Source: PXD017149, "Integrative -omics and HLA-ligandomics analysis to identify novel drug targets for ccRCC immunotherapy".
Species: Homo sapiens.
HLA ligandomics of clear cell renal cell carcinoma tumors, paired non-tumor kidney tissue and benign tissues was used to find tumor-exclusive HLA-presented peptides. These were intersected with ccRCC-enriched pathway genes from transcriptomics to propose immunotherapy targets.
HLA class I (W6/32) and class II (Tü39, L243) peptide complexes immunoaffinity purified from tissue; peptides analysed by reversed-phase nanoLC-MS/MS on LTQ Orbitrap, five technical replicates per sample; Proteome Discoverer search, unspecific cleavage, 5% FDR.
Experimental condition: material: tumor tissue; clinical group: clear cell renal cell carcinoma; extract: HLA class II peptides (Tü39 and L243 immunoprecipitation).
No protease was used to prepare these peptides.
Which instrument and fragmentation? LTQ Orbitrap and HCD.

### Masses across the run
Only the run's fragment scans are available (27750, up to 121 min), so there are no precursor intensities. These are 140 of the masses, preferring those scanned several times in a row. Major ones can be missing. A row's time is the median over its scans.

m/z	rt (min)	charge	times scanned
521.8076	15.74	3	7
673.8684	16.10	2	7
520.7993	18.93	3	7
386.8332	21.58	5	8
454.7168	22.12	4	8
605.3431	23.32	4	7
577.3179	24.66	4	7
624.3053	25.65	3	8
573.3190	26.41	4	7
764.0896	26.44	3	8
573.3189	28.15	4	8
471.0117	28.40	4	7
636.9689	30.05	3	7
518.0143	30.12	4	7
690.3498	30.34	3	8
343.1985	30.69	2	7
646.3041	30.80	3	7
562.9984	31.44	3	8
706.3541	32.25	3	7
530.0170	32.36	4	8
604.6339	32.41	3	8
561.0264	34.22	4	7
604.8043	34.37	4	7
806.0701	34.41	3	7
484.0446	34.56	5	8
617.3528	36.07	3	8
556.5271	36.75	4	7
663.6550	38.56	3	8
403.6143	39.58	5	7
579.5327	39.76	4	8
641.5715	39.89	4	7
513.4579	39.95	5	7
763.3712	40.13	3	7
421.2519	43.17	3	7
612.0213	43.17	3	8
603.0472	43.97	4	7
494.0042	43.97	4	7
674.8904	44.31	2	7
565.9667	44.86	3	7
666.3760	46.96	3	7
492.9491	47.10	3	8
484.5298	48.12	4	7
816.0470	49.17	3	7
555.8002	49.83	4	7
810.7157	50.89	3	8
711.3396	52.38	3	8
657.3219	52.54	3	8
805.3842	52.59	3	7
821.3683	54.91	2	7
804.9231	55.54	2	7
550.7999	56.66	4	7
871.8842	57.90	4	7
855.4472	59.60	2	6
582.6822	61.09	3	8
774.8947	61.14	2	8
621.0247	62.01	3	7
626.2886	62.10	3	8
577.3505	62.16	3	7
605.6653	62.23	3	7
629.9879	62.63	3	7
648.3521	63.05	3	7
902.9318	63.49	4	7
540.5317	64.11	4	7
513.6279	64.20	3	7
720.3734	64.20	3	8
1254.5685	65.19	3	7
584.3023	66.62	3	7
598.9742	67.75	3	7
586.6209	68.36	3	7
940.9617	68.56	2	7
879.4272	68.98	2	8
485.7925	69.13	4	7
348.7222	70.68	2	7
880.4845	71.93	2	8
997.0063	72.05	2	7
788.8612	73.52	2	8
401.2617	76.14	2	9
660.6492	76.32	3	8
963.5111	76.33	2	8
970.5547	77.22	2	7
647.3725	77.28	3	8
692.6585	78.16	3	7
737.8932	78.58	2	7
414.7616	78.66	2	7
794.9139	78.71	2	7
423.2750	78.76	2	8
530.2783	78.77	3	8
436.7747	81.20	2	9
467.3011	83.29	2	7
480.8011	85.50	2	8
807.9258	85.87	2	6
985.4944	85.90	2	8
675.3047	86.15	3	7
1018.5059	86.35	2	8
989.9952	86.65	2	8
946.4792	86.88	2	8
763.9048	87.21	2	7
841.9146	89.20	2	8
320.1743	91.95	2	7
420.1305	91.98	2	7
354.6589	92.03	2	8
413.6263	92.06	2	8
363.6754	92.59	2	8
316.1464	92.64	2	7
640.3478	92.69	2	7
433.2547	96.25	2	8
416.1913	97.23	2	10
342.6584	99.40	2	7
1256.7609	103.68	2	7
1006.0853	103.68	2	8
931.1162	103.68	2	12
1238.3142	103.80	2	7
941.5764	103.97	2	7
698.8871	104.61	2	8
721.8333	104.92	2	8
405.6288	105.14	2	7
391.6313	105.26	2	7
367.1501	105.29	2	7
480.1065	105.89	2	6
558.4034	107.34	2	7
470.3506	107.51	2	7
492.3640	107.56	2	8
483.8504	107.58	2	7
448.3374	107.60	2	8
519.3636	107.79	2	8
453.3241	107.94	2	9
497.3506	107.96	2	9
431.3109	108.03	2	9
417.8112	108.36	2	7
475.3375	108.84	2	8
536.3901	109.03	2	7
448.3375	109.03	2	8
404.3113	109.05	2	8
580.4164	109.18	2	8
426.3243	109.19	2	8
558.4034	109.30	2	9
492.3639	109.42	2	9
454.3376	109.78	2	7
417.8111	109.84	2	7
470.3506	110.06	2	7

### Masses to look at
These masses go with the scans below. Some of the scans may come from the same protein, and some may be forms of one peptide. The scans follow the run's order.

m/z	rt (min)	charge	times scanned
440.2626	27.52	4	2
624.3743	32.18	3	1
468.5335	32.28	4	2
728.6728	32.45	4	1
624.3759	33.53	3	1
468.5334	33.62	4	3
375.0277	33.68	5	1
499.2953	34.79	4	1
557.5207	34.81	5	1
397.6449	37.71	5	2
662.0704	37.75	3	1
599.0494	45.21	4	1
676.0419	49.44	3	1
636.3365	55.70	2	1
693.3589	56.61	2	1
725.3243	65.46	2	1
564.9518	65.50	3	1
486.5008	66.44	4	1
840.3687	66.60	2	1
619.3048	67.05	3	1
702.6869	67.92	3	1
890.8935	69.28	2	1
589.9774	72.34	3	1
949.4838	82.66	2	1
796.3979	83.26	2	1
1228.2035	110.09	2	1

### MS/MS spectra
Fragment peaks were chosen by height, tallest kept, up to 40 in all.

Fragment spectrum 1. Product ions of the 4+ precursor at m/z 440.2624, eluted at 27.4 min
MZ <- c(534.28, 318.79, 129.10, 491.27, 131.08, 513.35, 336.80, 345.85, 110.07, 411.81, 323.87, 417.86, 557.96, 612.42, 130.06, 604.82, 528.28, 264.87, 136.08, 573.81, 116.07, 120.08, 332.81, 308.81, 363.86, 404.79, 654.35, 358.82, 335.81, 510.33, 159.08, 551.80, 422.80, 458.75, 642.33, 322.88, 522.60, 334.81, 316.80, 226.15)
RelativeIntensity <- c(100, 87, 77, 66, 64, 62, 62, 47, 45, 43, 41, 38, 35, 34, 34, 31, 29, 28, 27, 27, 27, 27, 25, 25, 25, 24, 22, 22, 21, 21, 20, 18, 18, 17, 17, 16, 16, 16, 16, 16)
Marked peaks: 116.07: y1+ +P, 513.35: y4+ +LRK, 612.42: y5+ +V, 510.33: y9++, 642.33: b5+, 573.81: b10++, 226.15: y2-H2O+, 110.07: imm. H
Peptide: TPRWTPKAAHVLRKP
Conf.: fairly confident, 90%
Other candidates: none found
Source protein: Protein FAM234A (FAM234A, Q9H0X4)

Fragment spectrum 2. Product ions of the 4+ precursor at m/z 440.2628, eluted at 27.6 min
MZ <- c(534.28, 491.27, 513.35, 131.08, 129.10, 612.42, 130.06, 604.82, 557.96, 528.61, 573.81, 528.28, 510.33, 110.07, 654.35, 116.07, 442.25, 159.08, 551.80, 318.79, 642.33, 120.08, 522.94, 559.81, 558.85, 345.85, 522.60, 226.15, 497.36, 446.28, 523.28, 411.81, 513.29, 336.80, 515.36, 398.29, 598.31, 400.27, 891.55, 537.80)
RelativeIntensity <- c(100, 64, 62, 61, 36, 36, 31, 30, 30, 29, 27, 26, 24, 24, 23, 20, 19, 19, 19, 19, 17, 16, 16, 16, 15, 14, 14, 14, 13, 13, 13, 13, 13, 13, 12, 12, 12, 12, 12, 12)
The same precursor as scan 1 and at about the same time. The peaks in common include scan 1's b5+, b10++, y1+, y4+, y5+ and y9++.
Marked peaks: 116.07: y1+ +P, 400.27: y3+ +RK, 513.35: y4+ +L, 612.42: y5+ +V, 891.55: y8+ +AAH, 446.28: y8++, 510.33: y9++ +K, 558.85: y10++ +P, 642.33: b5+, 573.81: b10++, 226.15: y2-H2O+, 523.28: b4-H2O+, 398.29: internal-LRK, 497.36: internal-VLRK, 110.07: imm. H
Peptide: TPRWTPKAAHVLRKP
Conf.: confident, 99%
Other candidates: none found
Source protein: Protein FAM234A (FAM234A, Q9H0X4)

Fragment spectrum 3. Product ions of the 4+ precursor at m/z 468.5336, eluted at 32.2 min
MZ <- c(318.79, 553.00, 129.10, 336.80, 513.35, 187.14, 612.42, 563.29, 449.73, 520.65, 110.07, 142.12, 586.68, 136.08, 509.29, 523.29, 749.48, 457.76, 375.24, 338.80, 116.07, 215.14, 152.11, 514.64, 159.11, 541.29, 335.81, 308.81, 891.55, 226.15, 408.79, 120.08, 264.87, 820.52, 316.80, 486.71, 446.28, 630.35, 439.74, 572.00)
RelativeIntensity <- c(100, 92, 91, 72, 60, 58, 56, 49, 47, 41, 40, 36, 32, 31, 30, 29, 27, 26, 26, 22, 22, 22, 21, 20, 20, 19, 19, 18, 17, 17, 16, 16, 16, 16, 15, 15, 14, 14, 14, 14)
Against scan 2, the neutral mass is about 113.08 Da heavier. The peaks in common include that scan's y1+, y4+, y5+, y8+ and y8++. Moved by the same mass, divided by the ion's charge: that scan's b10++ to 630.35 (b11++ here).
Marked peaks: 116.07: y1+ +P, 513.35: y4+ +LRK, 612.42: y5+ +V, 749.48: y6+ +H, 375.24: y6++, 820.52: y7+ +A, 891.55: y8+ +A, 446.28: y8++, 520.65: y13+++, 553.00: y14+++ +P, 586.68: y15+++ +T, 215.14: b2+ +LT, 630.35: b11++, 226.15: y2-H2O+, 187.14: a2+, 541.29: internal-TPRW, 110.07: imm. H
Peptide: LTPRWTPKAAHVLRKP
Conf.: confident, 99%
Other candidates: none found
Source protein: Protein FAM234A (FAM234A, Q9H0X4)

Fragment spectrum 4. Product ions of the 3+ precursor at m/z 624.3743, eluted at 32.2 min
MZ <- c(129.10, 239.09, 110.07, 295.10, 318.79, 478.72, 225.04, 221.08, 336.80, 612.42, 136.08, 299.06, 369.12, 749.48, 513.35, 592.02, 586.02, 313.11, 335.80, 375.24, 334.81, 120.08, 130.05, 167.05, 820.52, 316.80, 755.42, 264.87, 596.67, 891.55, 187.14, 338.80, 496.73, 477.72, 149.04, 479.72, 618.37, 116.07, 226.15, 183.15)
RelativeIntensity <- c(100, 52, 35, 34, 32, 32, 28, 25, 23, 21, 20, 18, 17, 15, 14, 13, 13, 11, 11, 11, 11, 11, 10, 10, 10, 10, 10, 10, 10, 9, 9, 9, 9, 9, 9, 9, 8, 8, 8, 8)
Same neutral mass as scan 3, in a different charge state and at about the same time. The peaks in common include scan 3's y1+, y4+, y5+, y6+, y6++, y7+ and y8+.
Marked peaks: 116.07: y1+ +P, 513.35: y4+ +LRK, 612.42: y5+ +V, 749.48: y6+ +H, 375.24: y6++, 820.52: y7+ +A, 891.55: y8+ +A, 755.42: b6+, 226.15: y2-H2O+, 187.14: a2+, 618.37: precursor-H2O+++, 110.07: imm. H
Peptide: LTPRWTPKAAHVLRKP
Conf.: fairly confident, 90%
Other candidates: none found
Source protein: Protein FAM234A (FAM234A, Q9H0X4)

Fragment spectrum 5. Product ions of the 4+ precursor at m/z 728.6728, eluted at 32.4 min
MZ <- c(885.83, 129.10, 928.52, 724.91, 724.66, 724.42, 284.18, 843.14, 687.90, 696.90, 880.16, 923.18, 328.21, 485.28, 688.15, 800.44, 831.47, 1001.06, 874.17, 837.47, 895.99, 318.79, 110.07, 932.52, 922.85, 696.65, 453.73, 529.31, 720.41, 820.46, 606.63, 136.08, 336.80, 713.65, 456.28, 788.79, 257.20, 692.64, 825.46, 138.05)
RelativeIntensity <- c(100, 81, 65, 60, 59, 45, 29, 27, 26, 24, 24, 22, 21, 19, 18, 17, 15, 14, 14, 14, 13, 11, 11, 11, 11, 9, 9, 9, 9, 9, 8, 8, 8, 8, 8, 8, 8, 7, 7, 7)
Marked peaks: 895.99: y14++, 1001.06: y16++ +PI, 800.44: y19+++ +QNR, 843.14: y20+++ +K, 885.83: y21+++ +Q, 928.52: y22+++ +K, 696.65: y22++++, 257.20: b2+ +KK, 129.10: b2++, 456.28: b7++, 724.42: precursor-NH3++++, 136.08: imm. Y, 696.90: y22++++ isotope, 724.66: precursor-NH3++++ isotope, 724.91: precursor-NH3++++ 2nd isotope
Peptide: KKQKQNRPIPQWIRMKTGNKIRY
Conf.: fairly confident, 90%
Other candidates: none found
Source protein: Putative ribosomal protein eL39-like 5 (RPL39P5, Q59GN2) (or a close relative)

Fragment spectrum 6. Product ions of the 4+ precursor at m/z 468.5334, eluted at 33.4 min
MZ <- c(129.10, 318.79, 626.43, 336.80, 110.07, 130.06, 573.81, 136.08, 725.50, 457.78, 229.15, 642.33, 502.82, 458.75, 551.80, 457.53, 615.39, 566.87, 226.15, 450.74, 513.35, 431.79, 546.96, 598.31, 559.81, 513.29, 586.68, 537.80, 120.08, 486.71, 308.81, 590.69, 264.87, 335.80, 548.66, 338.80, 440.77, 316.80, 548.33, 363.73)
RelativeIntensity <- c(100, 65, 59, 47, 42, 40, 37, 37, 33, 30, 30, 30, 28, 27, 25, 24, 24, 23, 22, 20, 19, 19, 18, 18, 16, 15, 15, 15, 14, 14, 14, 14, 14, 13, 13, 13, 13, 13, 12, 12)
Compared with scan 2, this peptide measures about 113.08 Da heavier. Recurring here: that scan's b5+ and b10++. Shifted by that mass, divided by the ion's charge: scan 2's y1+ to 229.15 (y2+ here), y3+ to 513.35 (y4+ here), y4+ to 626.43 (y5+ here), y5+ to 725.50 (y6+ here), y8++ to 502.82 (y9++ here).
Marked peaks: 229.15: y2+ +PI, 513.35: y4+ +RK, 626.43: y5+ +L, 725.50: y6+ +V, 431.79: y7++ +H, 502.82: y9++ +AA, 566.87: y10++ +K, 615.39: y11++ +P, 590.69: y15+++, 642.33: b5+, 573.81: b10++, 548.33: b14+++, 110.07: imm. H, 548.66: b14+++ isotope
Peptide: TPRWTPKAAHVLRKPI
Conf.: confident, 99%
Other candidates: none found
Source protein: Protein FAM234A (FAM234A, Q9H0X4)

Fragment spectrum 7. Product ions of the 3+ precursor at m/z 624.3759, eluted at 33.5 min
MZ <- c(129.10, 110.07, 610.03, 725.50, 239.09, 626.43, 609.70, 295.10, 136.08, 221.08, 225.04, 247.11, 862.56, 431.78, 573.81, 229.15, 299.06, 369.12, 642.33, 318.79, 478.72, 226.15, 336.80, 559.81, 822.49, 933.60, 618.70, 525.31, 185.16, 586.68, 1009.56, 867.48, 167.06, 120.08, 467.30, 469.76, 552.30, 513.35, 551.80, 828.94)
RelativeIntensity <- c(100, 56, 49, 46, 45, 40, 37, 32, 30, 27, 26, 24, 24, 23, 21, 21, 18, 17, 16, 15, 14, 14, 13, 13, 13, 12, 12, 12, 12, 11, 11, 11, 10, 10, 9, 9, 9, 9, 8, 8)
Same neutral mass as scan 6, at another charge and at about the same time. Recurring here: scan 6's b5+, b10++, y2+, y4+, y5+, y6+ and y7++.
Marked peaks: 229.15: y2+ +PI, 513.35: y4+ +RK, 626.43: y5+ +L, 725.50: y6+ +V, 862.56: y7+ +H, 431.78: y7++, 933.60: y8+ +A, 467.30: y8++, 642.33: b5+, 867.48: b7+ +PK, 469.76: b8++ +A, 1009.56: b9+ +A, 573.81: b10++ +H, 618.70: precursor-NH3+++, 110.07: imm. H
Peptide: TPRWTPKAAHVLRKPI
Conf.: confident, 99%
Other candidates: none found
Source protein: Protein FAM234A (FAM234A, Q9H0X4)

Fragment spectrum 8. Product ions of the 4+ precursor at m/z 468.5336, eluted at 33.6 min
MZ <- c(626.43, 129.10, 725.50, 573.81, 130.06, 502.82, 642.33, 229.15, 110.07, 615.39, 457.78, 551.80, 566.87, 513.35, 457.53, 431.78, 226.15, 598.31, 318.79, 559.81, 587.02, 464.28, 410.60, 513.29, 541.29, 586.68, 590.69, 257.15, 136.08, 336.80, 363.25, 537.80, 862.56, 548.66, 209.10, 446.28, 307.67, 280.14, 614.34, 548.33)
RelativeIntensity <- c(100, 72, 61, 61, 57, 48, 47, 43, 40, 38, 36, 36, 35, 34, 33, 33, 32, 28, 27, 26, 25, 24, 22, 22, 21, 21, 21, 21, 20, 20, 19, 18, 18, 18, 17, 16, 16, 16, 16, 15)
The same neutral mass as scan 7, in a different charge state and at about the same time. Shared peaks include that scan's b5+, b10++, y2+, y4+, y5+, y6+, y7+ and y7++.
Marked peaks: 229.15: y2+ +PI, 513.35: y4+ +RK, 626.43: y5+ +L, 725.50: y6+ +V, 363.25: y6++, 862.56: y7+ +H, 431.78: y7++, 502.82: y9++ +AA, 566.87: y10++ +K, 615.39: y11++ +P, 410.60: y11+++, 590.69: y15+++, 541.29: b4+, 642.33: b5+ +T, 573.81: b10++, 548.33: b14+++, 614.34: b11-H2O++, 464.28: precursor-NH3++++, 209.10: internal-AH, 226.15: internal-PK, 280.14: internal-AAH, 110.07: imm. H, 548.66: b14+++ isotope
Peptide: TPRWTPKAAHVLRKPI
Conf.: confident, 99%
Other candidates: none found
Source protein: Protein FAM234A (FAM234A, Q9H0X4)

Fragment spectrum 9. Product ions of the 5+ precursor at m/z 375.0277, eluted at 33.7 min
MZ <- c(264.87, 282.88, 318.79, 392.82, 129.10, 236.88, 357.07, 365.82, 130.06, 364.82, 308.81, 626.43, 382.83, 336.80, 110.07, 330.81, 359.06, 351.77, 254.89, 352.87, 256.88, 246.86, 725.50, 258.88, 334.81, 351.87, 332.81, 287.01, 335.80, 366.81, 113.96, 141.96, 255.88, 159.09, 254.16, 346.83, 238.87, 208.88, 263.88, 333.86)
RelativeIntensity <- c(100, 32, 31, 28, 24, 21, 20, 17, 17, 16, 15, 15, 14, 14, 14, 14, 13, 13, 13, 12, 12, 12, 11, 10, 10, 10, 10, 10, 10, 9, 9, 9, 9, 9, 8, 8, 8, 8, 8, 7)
Marked peaks: 626.43: y5+, 725.50: y6+ +V, 110.07: imm. H, 159.09: imm. W
Peptide: TPRWTPKAAHVLRKPI
Conf.: tentative, 60%
Other candidates: none found
Source protein: Protein FAM234A (FAM234A, Q9H0X4), if the peptide is right

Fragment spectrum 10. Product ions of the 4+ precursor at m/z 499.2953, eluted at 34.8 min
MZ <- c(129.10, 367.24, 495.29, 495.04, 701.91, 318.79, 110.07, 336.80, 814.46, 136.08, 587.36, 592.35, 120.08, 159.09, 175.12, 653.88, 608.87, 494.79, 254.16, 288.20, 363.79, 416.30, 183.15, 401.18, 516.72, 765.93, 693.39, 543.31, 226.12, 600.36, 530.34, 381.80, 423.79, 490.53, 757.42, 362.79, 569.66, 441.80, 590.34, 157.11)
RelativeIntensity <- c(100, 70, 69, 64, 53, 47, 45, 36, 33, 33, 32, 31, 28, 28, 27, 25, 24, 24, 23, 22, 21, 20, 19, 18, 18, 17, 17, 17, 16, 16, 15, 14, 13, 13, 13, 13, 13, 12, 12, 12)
Marked peaks: 175.12: y1+ +R, 288.20: y2+ +I, 416.30: y3+ +K, 530.34: y4+ +N, 587.36: y5+ +G, 608.87: y10++, 701.91: y11++ +W, 765.93: y12++ +Q, 814.46: y13++ +P, 543.31: y13+++, 254.16: b2+ +RP, 367.24: b3+ +I, 592.35: b5+ +PQ, 653.88: b10++, 569.66: b14+++, 157.11: y1-H2O+, 600.36: y10-NH3++, 693.39: y11-NH3++, 757.42: y12-NH3++, 494.79: precursor-H2O++++, 495.04: precursor-NH3++++, 226.12: internal-PQ, 159.09: imm. W, 495.29: precursor-NH3++++ isotope
Peptide: RPIPQWIRMKTGNKIR
Conf.: confident, 99%
Other candidates: none found
Source protein: Putative ribosomal protein eL39-like 5 (RPL39P5, Q59GN2) (or a close relative)

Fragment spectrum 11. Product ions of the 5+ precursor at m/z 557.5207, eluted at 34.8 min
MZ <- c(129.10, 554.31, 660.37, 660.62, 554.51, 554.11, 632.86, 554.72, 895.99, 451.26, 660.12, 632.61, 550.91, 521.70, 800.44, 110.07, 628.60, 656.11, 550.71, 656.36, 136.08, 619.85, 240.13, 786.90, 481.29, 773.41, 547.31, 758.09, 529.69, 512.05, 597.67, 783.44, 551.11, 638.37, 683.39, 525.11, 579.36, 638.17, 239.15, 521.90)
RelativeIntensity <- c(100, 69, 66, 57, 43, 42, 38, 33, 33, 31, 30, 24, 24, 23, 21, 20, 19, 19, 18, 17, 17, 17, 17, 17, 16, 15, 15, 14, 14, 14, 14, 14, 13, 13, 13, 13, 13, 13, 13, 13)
Marked peaks: 451.26: y3+ +IRY, 579.36: y4+ +K, 783.44: y12++, 895.99: y14++ +PQ, 597.67: y14+++, 800.44: y19+++, 481.29: y8-H2O++, 239.15: b2-H2O+, 240.13: b2-NH3+, 554.11: precursor-NH3^5, 136.08: imm. Y, 554.31: precursor-NH3^5 isotope, 554.51: precursor-NH3^5 2nd isotope, 554.72: precursor-NH3^5 3rd isotope
Peptide: KQKQNRPIPQWIRMKTGNKIRY
Conf.: tentative, 60%
Other candidates: none found
Source protein: Putative ribosomal protein eL39-like 5 (RPL39P5, Q59GN2) (or a close relative), if the peptide is right

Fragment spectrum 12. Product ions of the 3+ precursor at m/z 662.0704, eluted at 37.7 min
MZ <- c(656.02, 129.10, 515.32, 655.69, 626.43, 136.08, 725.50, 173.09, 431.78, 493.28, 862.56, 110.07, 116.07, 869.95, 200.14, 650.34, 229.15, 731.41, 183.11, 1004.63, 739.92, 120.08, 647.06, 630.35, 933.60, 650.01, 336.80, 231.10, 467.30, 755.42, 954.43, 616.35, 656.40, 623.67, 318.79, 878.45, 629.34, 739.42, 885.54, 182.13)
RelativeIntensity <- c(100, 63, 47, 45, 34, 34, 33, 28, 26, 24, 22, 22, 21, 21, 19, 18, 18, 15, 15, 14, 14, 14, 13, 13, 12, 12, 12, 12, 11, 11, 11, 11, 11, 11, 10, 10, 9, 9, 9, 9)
Relative to scan 7, the neutral mass is about 113.08 Da heavier. Recurring here: scan 7's y2+, y5+, y6+, y7+, y7++, y8+ and y8++. Shifted by that mass, divided by the ion's charge: that scan's b5+ to 755.42 (b6+ here), b10++ to 630.35 (b11++ here).
Marked peaks: 229.15: y2+ +PI, 626.43: y5+ +LRK, 725.50: y6+ +V, 862.56: y7+ +H, 431.78: y7++, 933.60: y8+ +A, 467.30: y8++, 1004.63: y9+ +A, 885.54: y15++, 755.42: b6+, 630.35: b11++, 110.07: imm. H
Peptide: LTPRWTPKAAHVLRKPI
Conf.: confident, 99%
Other candidates: none found
Source protein: Protein FAM234A (FAM234A, Q9H0X4)

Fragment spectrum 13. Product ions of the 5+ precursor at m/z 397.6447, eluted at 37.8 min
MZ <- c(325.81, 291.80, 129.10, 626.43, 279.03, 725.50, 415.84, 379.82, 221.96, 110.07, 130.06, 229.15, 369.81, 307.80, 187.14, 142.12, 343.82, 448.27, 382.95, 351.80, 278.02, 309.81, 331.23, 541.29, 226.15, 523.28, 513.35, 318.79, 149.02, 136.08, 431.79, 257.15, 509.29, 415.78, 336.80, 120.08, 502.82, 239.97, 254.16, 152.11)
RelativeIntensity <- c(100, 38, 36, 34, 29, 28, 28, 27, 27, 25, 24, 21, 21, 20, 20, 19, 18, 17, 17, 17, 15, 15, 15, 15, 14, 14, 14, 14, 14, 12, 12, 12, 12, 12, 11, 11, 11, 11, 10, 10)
Same neutral mass as scan 12, in a different charge state and at about the same time. Recurring here: scan 12's y2+, y5+, y6+ and y7++.
Marked peaks: 229.15: y2+ +PI, 513.35: y4+ +RK, 626.43: y5+ +L, 725.50: y6+ +V, 431.79: y7++ +H, 502.82: y9++ +AA, 187.14: a2+, 541.29: internal-TPRW, 110.07: imm. H
Peptide: LTPRWTPKAAHVLRKPI
Conf.: fairly confident, 90%
Other candidates: none found
Source protein: Protein FAM234A (FAM234A, Q9H0X4)

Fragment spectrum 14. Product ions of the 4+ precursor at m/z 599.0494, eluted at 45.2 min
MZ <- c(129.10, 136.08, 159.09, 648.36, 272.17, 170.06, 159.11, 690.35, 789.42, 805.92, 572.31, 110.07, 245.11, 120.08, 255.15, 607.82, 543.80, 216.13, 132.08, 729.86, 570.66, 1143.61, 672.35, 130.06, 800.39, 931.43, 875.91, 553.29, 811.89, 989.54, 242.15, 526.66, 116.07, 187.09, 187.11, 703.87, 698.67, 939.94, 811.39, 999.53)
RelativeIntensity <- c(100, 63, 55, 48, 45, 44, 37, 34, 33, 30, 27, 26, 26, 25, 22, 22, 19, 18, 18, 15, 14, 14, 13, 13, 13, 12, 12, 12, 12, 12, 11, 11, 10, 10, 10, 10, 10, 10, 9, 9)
Marked peaks: 553.29: y4+, 690.35: y5+ +H, 789.42: y6+ +V, 989.54: y8+ +SI, 543.80: y9++ +P, 1143.61: y10+ +G, 572.31: y10++, 607.82: y11++ +A, 672.35: y12++ +E, 729.86: y13++ +D, 811.39: y14++ +Y, 875.91: y15++ +E, 939.94: y16++ +Q, 698.67: y18+++ +SK, 931.43: y16-NH3++, 272.17: a2+, 216.13: internal-SK, 110.07: imm. H, 120.08: imm. F, 136.08: imm. Y, 159.09: imm. W, 811.89: y14++ isotope
Peptide: WISKQEYDEAGPSIVHRKCF
Conf.: confident, 99%
Other candidates: none found
Source protein: Actin, alpha cardiac muscle 1 (ACTC1, P68032) (or a close relative)

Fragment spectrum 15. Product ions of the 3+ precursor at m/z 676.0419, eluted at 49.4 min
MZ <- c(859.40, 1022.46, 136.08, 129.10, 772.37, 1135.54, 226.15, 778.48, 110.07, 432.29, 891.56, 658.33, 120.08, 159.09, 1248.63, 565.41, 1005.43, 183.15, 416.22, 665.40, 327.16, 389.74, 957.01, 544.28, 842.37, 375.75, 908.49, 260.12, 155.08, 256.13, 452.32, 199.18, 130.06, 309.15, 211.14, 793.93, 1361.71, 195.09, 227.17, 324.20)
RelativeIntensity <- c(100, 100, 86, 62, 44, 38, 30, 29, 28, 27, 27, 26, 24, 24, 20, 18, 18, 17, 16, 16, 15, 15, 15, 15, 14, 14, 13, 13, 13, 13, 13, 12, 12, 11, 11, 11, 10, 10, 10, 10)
Marked peaks: 260.12: y3+ +PSG, 416.22: y4+ +R, 544.28: y5+ +Q, 658.33: y6+ +N, 772.37: y7+ +N, 859.40: y8+ +S, 1022.46: y9+ +Y, 1135.54: y10+ +I, 1248.63: y11+ +L, 1361.71: y12+ +L, 793.93: y14++ +PK, 908.49: y17++ +GTA, 957.01: y18++ +P, 211.14: b2+ +LP, 665.40: b7+, 778.48: b8+ +L, 389.74: b8++, 891.56: b9+ +L, 842.37: y8-NH3+, 1005.43: y9-NH3+, 324.20: b7-H2O++, 183.15: a2+, 155.08: internal-PG, 199.18: internal-LL-CO, 226.15: internal-PK, 227.17: internal-LL, 256.13: internal-PGT, 327.16: internal-PGTA, 452.32: internal-PKLL, 565.41: internal-PKLLI, 136.08: imm. Y
Peptide: LPGTAPKLLIYSNNQRPSG
Conf.: confident, 99%
Other candidates: none found
Source protein: Immunoglobulin lambda variable 1-44 (IGLV1-44, P01699) (or a close relative)

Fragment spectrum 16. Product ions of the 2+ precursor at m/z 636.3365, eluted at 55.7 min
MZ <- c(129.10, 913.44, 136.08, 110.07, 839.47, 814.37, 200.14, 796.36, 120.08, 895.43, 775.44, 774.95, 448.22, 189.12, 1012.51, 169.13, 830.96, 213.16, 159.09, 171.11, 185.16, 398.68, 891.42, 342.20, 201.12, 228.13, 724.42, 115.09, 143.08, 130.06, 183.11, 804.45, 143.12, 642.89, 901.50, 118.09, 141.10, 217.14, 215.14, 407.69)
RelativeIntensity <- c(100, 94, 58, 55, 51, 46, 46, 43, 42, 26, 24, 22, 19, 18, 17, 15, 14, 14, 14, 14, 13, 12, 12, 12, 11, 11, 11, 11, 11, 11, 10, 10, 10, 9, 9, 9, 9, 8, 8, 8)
Marked peaks: 118.09: y1+ +V, 189.12: y2+ +A, 814.37: b9+, 913.44: b10+ +V, 1012.51: b11+ +V, 171.11: y2-H2O+, 796.36: b9-H2O+, 895.43: b10-H2O+
Peptide: PPSM(+15.99)VAAGSVVAAV
Conf.: fairly confident, 90%
Other candidates: none found
Source protein: G1/S-specific cyclin-D1 (CCND1, P24385)

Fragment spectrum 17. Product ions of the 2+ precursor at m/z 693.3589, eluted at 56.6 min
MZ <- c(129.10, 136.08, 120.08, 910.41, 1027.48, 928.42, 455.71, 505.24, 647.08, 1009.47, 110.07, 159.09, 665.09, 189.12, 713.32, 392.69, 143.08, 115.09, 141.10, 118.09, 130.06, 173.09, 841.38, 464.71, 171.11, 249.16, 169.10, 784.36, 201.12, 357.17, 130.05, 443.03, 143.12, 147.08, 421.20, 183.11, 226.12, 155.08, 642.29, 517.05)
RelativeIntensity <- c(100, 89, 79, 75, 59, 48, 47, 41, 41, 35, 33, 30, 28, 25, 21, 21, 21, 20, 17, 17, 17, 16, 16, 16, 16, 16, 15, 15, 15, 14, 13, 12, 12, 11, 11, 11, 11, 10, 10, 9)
Against scan 16, the neutral mass is about 114.04 Da heavier. Recurring here: scan 16's y1+ and y2+. Shifted by that mass: scan 16's b9+ to 928.42 (b10+ here), b10+ to 1027.48 (b11+ here).
Marked peaks: 118.09: y1+ +V, 189.12: y2+ +A, 642.29: b6+, 713.32: b7+ +A, 784.36: b8+ +A, 928.42: b10+ +GS, 1027.48: b11+ +V, 171.11: y2-H2O+, 910.41: b10-H2O+, 1009.47: b11-H2O+
Peptide: NPPSM(+15.99)VAAGSVVAAV
Conf.: confident, 98%
Other candidates: none found
Source protein: G1/S-specific cyclin-D1 (CCND1, P24385)

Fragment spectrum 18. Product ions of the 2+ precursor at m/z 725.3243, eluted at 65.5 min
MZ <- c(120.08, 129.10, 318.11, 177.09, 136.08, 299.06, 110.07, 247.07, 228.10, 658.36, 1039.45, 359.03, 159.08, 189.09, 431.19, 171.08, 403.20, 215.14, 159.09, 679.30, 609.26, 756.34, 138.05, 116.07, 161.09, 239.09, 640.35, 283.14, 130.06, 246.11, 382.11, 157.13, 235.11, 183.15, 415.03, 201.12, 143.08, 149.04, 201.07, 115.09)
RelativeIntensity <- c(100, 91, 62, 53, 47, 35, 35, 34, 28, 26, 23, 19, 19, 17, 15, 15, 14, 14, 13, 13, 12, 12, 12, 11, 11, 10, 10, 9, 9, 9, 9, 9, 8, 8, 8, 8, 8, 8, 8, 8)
Marked peaks: 177.09: y2+ +TG, 247.07: b2+ +MD, 318.11: b3+ +A, 431.19: b4+ +I, 658.36: b6+ +KV, 1039.45: b9+ +YCD, 159.08: y2-H2O+, 246.11: y3-H2O+, 640.35: b6-H2O+, 403.20: a4+, 161.09: internal-ST-CO, 171.08: internal-ST-H2O, 189.09: internal-ST, 235.11: internal-FS, 382.11: internal-YCD, 120.08: imm. F, 136.08: imm. Y
Peptide: MDAIKVYCDFSTG
Conf.: confident, 99%
Other candidates: none found
Source protein: Collagen alpha-2(I) chain (COL1A2, P08123)

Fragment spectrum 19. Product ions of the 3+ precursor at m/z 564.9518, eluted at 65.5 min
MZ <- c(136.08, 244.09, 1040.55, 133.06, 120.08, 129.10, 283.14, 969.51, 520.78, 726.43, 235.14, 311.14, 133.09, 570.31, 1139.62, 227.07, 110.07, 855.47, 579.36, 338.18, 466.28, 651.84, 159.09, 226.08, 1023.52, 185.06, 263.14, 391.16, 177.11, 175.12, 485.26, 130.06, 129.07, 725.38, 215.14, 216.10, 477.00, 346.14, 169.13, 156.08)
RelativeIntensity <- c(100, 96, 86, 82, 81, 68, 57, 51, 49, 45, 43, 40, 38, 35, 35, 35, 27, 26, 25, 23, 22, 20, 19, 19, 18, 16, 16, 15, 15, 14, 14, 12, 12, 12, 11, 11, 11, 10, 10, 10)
Marked peaks: 175.12: y1+ +R, 338.18: y2+ +Y, 466.28: y3+ +K, 579.36: y4+ +L, 726.43: y5+ +F, 855.47: y6+ +E, 969.51: y7+ +N, 485.26: y7++, 1040.55: y8+ +A, 520.78: y8++, 1139.62: y9+ +V, 570.31: y9++, 651.84: y10++ +Y, 725.38: y11++ +F, 244.09: b2+ +DQ, 391.16: b3+ +F, 1023.52: y8-NH3+, 226.08: b2-H2O+, 227.07: b2-NH3+, 216.10: a2+, 235.14: internal-YV-CO, 263.14: internal-YV, 283.14: internal-FY-CO, 311.14: internal-FY, 120.08: imm. F, 136.08: imm. Y
Peptide: DQFYVANEFLKYR
Conf.: confident, 99%
Other candidates: none found
Source protein: Fibroleukin (FGL2, Q14314)

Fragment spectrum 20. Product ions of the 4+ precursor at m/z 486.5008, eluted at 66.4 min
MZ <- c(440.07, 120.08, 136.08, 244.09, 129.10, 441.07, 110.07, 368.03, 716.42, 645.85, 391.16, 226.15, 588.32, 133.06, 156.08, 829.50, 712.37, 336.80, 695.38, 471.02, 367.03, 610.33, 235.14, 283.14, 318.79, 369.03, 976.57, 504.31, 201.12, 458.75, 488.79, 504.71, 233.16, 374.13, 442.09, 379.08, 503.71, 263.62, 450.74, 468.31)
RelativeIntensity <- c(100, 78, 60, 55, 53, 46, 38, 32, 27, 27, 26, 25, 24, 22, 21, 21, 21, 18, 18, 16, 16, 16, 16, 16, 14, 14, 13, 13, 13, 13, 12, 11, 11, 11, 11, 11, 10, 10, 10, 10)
Relative to scan 19, the neutral mass is about 250.14 Da heavier. Recurring here: scan 19's b2+ and b3+. Shifted by that mass, divided by the ion's charge: that scan's y2+ to 588.32 (y4+ here), y3+ to 716.42 (y5+ here), y4+ to 829.50 (y6+ here), y5+ to 976.57 (y7+ here), y7++ to 610.33 (y9++ here).
Marked peaks: 156.08: y1+ +H, 588.32: y4+ +YRL, 716.42: y5+ +K, 829.50: y6+ +L, 976.57: y7+ +F, 488.79: y7++, 610.33: y9++ +NE, 645.85: y10++ +A, 695.38: y11++ +V, 244.09: b2+ +DQ, 391.16: b3+ +F, 374.13: b3-NH3+, 110.07: imm. H, 120.08: imm. F, 136.08: imm. Y
Peptide: DQFYVANEFLKYRLH
Conf.: confident, 99%
Other candidates: none found
Source protein: Fibroleukin (FGL2, Q14314)

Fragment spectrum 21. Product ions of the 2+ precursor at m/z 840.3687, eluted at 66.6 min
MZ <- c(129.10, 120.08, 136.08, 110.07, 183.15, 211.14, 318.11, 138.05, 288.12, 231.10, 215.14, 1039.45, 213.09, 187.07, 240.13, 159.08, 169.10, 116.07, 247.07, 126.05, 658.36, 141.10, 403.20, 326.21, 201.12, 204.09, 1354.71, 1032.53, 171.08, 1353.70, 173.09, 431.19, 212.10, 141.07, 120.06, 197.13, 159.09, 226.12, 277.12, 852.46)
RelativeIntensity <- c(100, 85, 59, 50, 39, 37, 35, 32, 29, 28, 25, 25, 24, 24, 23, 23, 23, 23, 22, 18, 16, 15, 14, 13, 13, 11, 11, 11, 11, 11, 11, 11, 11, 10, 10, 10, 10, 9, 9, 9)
Against scan 18, the neutral mass is about 230.09 Da heavier. Shared peaks include scan 18's b2+, b3+, b4+, b6+ and b9+.
Marked peaks: 120.06: y1+ +T, 247.07: b2+ +MD, 318.11: b3+ +A, 431.19: b4+ +I, 658.36: b6+ +KV, 1039.45: b9+ +YCD, 231.10: y2-H2O+, 288.12: y3-H2O+, 403.20: a4+, 120.08: imm. F, 136.08: imm. Y
Peptide: MDAIKVYCDFSTGET
Conf.: fairly confident, 90%
Other candidates: none found
Source protein: Collagen alpha-2(I) chain (COL1A2, P08123)

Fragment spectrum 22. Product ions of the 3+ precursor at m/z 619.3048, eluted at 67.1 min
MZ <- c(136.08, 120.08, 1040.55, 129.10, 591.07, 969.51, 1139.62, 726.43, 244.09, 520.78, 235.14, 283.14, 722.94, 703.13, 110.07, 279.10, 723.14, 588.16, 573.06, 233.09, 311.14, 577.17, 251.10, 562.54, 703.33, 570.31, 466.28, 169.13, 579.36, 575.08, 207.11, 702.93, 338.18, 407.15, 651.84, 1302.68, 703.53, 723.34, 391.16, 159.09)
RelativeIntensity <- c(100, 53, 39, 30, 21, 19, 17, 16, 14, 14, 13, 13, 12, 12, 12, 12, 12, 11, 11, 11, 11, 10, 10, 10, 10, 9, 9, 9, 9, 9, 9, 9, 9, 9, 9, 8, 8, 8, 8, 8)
Against scan 19, this peptide measures about 163.06 Da heavier. Recurring here: that scan's y4+, y5+, y7+, y8+, y8++, y9+, y9++ and y10++. Shifted by that mass: that scan's b2+ to 407.15 (b3+ here).
Marked peaks: 338.18: y2+ +YR, 466.28: y3+ +K, 579.36: y4+ +L, 726.43: y5+ +F, 969.51: y7+ +NE, 1040.55: y8+ +A, 520.78: y8++, 1139.62: y9+ +V, 570.31: y9++, 1302.68: y10+ +Y, 651.84: y10++, 279.10: b2+ +YD, 407.15: b3+ +Q, 251.10: a2+, 244.09: internal-DQ, 283.14: internal-FY-CO, 311.14: internal-FY, 391.16: internal-DQF, 120.08: imm. F, 136.08: imm. Y
Peptide: YDQFYVANEFLKYR
Conf.: confident, 99%
Other candidates: none found
Source protein: Fibroleukin (FGL2, Q14314)

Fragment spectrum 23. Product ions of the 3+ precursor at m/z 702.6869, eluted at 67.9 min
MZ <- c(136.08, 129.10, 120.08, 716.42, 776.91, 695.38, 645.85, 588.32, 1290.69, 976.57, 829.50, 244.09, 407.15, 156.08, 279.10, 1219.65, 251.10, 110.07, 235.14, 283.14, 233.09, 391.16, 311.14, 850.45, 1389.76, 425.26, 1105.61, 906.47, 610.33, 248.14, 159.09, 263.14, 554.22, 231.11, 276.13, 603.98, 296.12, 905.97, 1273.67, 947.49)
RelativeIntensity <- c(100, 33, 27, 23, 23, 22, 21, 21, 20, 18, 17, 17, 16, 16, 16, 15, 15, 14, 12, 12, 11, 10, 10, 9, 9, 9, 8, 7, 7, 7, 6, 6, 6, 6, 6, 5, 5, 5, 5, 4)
Relative to scan 20, this peptide measures about 163.06 Da heavier. The peaks in common include that scan's y1+, y4+, y5+, y6+, y7+, y9++, y10++ and y11++. Moved by the same mass: scan 20's b2+ to 407.15 (b3+ here), b3+ to 554.22 (b4+ here).
Marked peaks: 156.08: y1+ +H, 425.26: y3+ +RL, 588.32: y4+ +Y, 716.42: y5+ +K, 829.50: y6+ +L, 976.57: y7+ +F, 1105.61: y8+ +E, 1219.65: y9+ +N, 610.33: y9++, 1290.69: y10+ +A, 645.85: y10++, 1389.76: y11+ +V, 695.38: y11++, 776.91: y12++ +Y, 850.45: y13++ +F, 279.10: b2+ +YD, 407.15: b3+ +Q, 554.22: b4+ +F, 1273.67: y10-NH3+, 905.97: y14-NH3++, 251.10: a2+, 235.14: internal-YV-CO, 244.09: internal-DQ, 248.14: internal-QF-CO, 263.14: internal-YV, 276.13: internal-QF, 283.14: internal-FY-CO, 311.14: internal-FY, 391.16: internal-DQF, 110.07: imm. H, 120.08: imm. F, 136.08: imm. Y, 906.47: y14-NH3++ isotope
Peptide: YDQFYVANEFLKYRLH
Conf.: confident, 99%
Other candidates: none found
Source protein: Fibroleukin (FGL2, Q14314)

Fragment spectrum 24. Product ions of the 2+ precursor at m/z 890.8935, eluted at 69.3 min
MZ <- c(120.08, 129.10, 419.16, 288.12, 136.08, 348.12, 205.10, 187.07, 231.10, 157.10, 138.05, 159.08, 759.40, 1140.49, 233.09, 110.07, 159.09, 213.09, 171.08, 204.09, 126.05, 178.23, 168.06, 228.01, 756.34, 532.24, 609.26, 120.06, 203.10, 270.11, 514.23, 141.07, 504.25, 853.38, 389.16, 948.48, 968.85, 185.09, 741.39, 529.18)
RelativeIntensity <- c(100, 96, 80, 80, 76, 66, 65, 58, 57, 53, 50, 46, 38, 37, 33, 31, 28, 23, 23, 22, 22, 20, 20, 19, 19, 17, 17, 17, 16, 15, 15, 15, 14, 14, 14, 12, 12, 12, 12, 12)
Compared with scan 21, the neutral mass is about 101.05 Da heavier. The peaks in common include scan 21's y1+. Moved by the same mass: that scan's b2+ to 348.12 (b3+ here), b3+ to 419.16 (b4+ here), b4+ to 532.24 (b5+ here), b6+ to 759.40 (b7+ here), b9+ to 1140.49 (b10+ here).
Marked peaks: 120.06: y1+ +T, 233.09: b2+ +TM, 348.12: b3+ +D, 419.16: b4+ +A, 532.24: b5+ +I, 759.40: b7+ +KV, 1140.49: b10+ +YCD, 231.10: y2-H2O+, 288.12: y3-H2O+, 389.16: y4-H2O+, 514.23: b5-H2O+, 741.39: b7-H2O+, 205.10: a2+, 504.25: a5+, 141.07: internal-TG-H2O, 159.08: internal-TG, 187.07: internal-DA, 120.08: imm. F, 136.08: imm. Y
Peptide: TMDAIKVYCDFSTGET
Conf.: fairly confident, 90%
Other candidates: none found
Source protein: Collagen alpha-2(I) chain (COL1A2, P08123)

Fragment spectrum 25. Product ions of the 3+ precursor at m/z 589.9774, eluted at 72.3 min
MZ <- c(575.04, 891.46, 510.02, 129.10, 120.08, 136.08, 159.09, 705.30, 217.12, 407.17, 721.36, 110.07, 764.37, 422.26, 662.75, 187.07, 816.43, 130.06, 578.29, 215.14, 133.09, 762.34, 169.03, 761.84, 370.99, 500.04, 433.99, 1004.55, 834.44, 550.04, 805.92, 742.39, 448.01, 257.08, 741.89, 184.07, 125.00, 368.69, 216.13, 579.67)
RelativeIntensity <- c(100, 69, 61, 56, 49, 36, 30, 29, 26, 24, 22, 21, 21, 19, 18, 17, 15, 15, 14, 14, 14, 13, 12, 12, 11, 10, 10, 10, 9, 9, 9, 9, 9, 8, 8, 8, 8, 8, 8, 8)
Marked peaks: 721.36: y6+, 834.44: y7+ +L, 891.46: y8+ +G, 1004.55: y9+ +I, 216.13: b2+ +SK, 578.29: b5+ +TNF, 764.37: b6+ +W, 187.07: y2-H2O+, 816.43: y7-H2O+, 120.08: imm. F, 159.09: imm. W
Peptide: SKTNFWIGLFRNVEG
Conf.: fairly confident, 90%
Other candidates: none found
Source protein: Macrophage mannose receptor 1 (MRC1, P22897)

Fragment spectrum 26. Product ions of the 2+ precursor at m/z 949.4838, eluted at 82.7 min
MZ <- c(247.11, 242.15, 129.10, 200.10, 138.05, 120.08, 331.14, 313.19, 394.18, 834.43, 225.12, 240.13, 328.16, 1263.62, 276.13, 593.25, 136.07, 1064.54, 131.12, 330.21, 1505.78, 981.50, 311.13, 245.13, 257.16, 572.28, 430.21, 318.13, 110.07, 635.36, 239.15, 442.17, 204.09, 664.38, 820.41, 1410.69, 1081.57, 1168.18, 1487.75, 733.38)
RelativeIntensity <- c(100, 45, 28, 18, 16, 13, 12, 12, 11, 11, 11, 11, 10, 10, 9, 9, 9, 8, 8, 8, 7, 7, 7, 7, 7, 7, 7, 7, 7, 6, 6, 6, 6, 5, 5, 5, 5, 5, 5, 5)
Marked peaks: 247.11: y2+ +PM, 394.18: y3+ +F, 635.36: y5+ +KI, 242.15: b2+ +IQ, 313.19: b3+ +A, 572.28: b5+ +QM, 225.12: b2-NH3+, 1487.75: b13-NH3+, 200.10: internal-QA, 245.13: internal-FP, 257.16: internal-QK, 276.13: internal-FQ, 318.13: internal-TTD, 328.16: internal-QAQ, 331.14: internal-AQM, 430.21: internal-AQMV, 120.08: imm. F
Peptide: IQAQMVTTDFQKIFPM
Conf.: fairly confident, 90%
Other candidates: none found
Source protein: Proteasome subunit beta type-3 (PSMB3, P49720)

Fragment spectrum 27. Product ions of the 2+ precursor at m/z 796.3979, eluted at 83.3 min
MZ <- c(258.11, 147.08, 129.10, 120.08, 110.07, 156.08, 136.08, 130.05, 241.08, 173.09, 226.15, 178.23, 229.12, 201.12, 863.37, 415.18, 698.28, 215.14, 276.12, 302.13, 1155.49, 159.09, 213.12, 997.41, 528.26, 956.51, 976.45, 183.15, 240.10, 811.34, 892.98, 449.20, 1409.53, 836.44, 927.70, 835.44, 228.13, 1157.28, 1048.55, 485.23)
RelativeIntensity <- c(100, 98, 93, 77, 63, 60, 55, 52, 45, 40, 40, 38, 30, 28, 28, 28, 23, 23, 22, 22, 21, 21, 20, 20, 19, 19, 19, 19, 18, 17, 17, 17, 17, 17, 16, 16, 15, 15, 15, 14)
Marked peaks: 147.08: y1+ +Q, 276.12: y2+ +E, 173.09: b2+ +TA, 302.13: b3+ +E, 449.20: b4+ +F, 863.37: b8+, 976.45: b9+ +L, 130.05: y1-NH3+, 258.11: y2-H2O+, 485.23: y4-H2O+, 415.18: internal-LGED, 120.08: imm. F
Peptide: TAEFLGEDLLQVEQ
Conf.: confident, 99%
Other candidates: none found
Source protein: SH3 domain-binding protein 1 (SH3BP1, Q9Y3L3)

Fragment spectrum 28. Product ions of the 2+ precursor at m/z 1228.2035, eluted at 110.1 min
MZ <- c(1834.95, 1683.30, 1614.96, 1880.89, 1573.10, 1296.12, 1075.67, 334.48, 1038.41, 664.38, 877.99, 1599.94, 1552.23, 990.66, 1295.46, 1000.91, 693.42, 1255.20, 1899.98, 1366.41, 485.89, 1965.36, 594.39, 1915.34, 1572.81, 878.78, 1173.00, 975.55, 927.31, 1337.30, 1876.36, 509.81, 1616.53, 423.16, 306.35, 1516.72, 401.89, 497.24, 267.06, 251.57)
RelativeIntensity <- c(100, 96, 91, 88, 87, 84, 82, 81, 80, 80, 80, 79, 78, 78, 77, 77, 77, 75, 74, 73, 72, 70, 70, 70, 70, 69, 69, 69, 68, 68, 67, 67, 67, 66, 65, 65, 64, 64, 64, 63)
Marked peaks: none
Peptide: not identified

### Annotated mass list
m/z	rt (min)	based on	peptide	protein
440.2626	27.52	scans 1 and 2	TPRWTPKAAHVLRKP	FAM234A
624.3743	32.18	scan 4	LTPRWTPKAAHVLRKP	FAM234A
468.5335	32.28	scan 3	LTPRWTPKAAHVLRKP	FAM234A
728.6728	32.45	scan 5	KKQKQNRPIPQWIRMKTGNKIRY	RPL39P5 (or a close relative)
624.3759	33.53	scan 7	TPRWTPKAAHVLRKPI	FAM234A
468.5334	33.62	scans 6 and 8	TPRWTPKAAHVLRKPI	FAM234A
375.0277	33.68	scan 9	TPRWTPKAAHVLRKPI (uncertain)	FAM234A, if the peptide is right
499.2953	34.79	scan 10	RPIPQWIRMKTGNKIR	RPL39P5 (or a close relative)
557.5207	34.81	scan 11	KQKQNRPIPQWIRMKTGNKIRY (uncertain)	RPL39P5 (or a close relative), if the peptide is right
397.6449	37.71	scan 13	LTPRWTPKAAHVLRKPI	FAM234A
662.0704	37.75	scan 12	LTPRWTPKAAHVLRKPI	FAM234A
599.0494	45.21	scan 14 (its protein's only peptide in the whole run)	WISKQEYDEAGPSIVHRKCF	ACTC1 (or a close relative) (rests on one peptide)
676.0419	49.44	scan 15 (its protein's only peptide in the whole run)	LPGTAPKLLIYSNNQRPSG	IGLV1-44 (or a close relative) (rests on one peptide)
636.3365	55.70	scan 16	PPSM(+15.99)VAAGSVVAAV	CCND1
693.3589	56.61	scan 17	NPPSM(+15.99)VAAGSVVAAV	CCND1
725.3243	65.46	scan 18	MDAIKVYCDFSTG	COL1A2
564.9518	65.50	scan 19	DQFYVANEFLKYR	FGL2
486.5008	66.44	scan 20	DQFYVANEFLKYRLH	FGL2
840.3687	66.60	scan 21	MDAIKVYCDFSTGET	COL1A2
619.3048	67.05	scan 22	YDQFYVANEFLKYR	FGL2
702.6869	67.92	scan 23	YDQFYVANEFLKYRLH	FGL2
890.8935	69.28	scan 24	TMDAIKVYCDFSTGET	COL1A2
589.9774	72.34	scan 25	SKTNFWIGLFRNVEG	MRC1
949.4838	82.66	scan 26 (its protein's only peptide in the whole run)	IQAQMVTTDFQKIFPM	PSMB3 (rests on one peptide)
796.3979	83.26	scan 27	TAEFLGEDLLQVEQ	SH3BP1
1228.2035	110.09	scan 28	not assigned	-

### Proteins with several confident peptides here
- Scans 1, 2, 3, 4, 6, 7, 8, 12 and 13: 4 peptides of Protein FAM234A (FAM234A, Q9H0X4). These scans cover residues 358-374 of its 552 residues. Scan 9 may belong here too.
- Scans 5 and 10: 2 peptides of Putative ribosomal protein eL39-like 5 (RPL39P5, Q59GN2). These scans cover residues 15-37 of its 51 residues. Each could also come from a close relative. Scan 11 may belong here too.
- Scans 16 and 17: 2 peptides of G1/S-specific cyclin-D1 (CCND1, P24385). These scans cover residues 198-212 of its 295 residues.
- Scans 18, 21 and 24: 3 peptides of Collagen alpha-2(I) chain (COL1A2, P08123). These scans cover residues 1187-1202 of its 1366 residues.
- Scans 19, 20, 22 and 23: 4 peptides of Fibroleukin (FGL2, Q14314). These scans cover residues 316-331 of its 439 residues.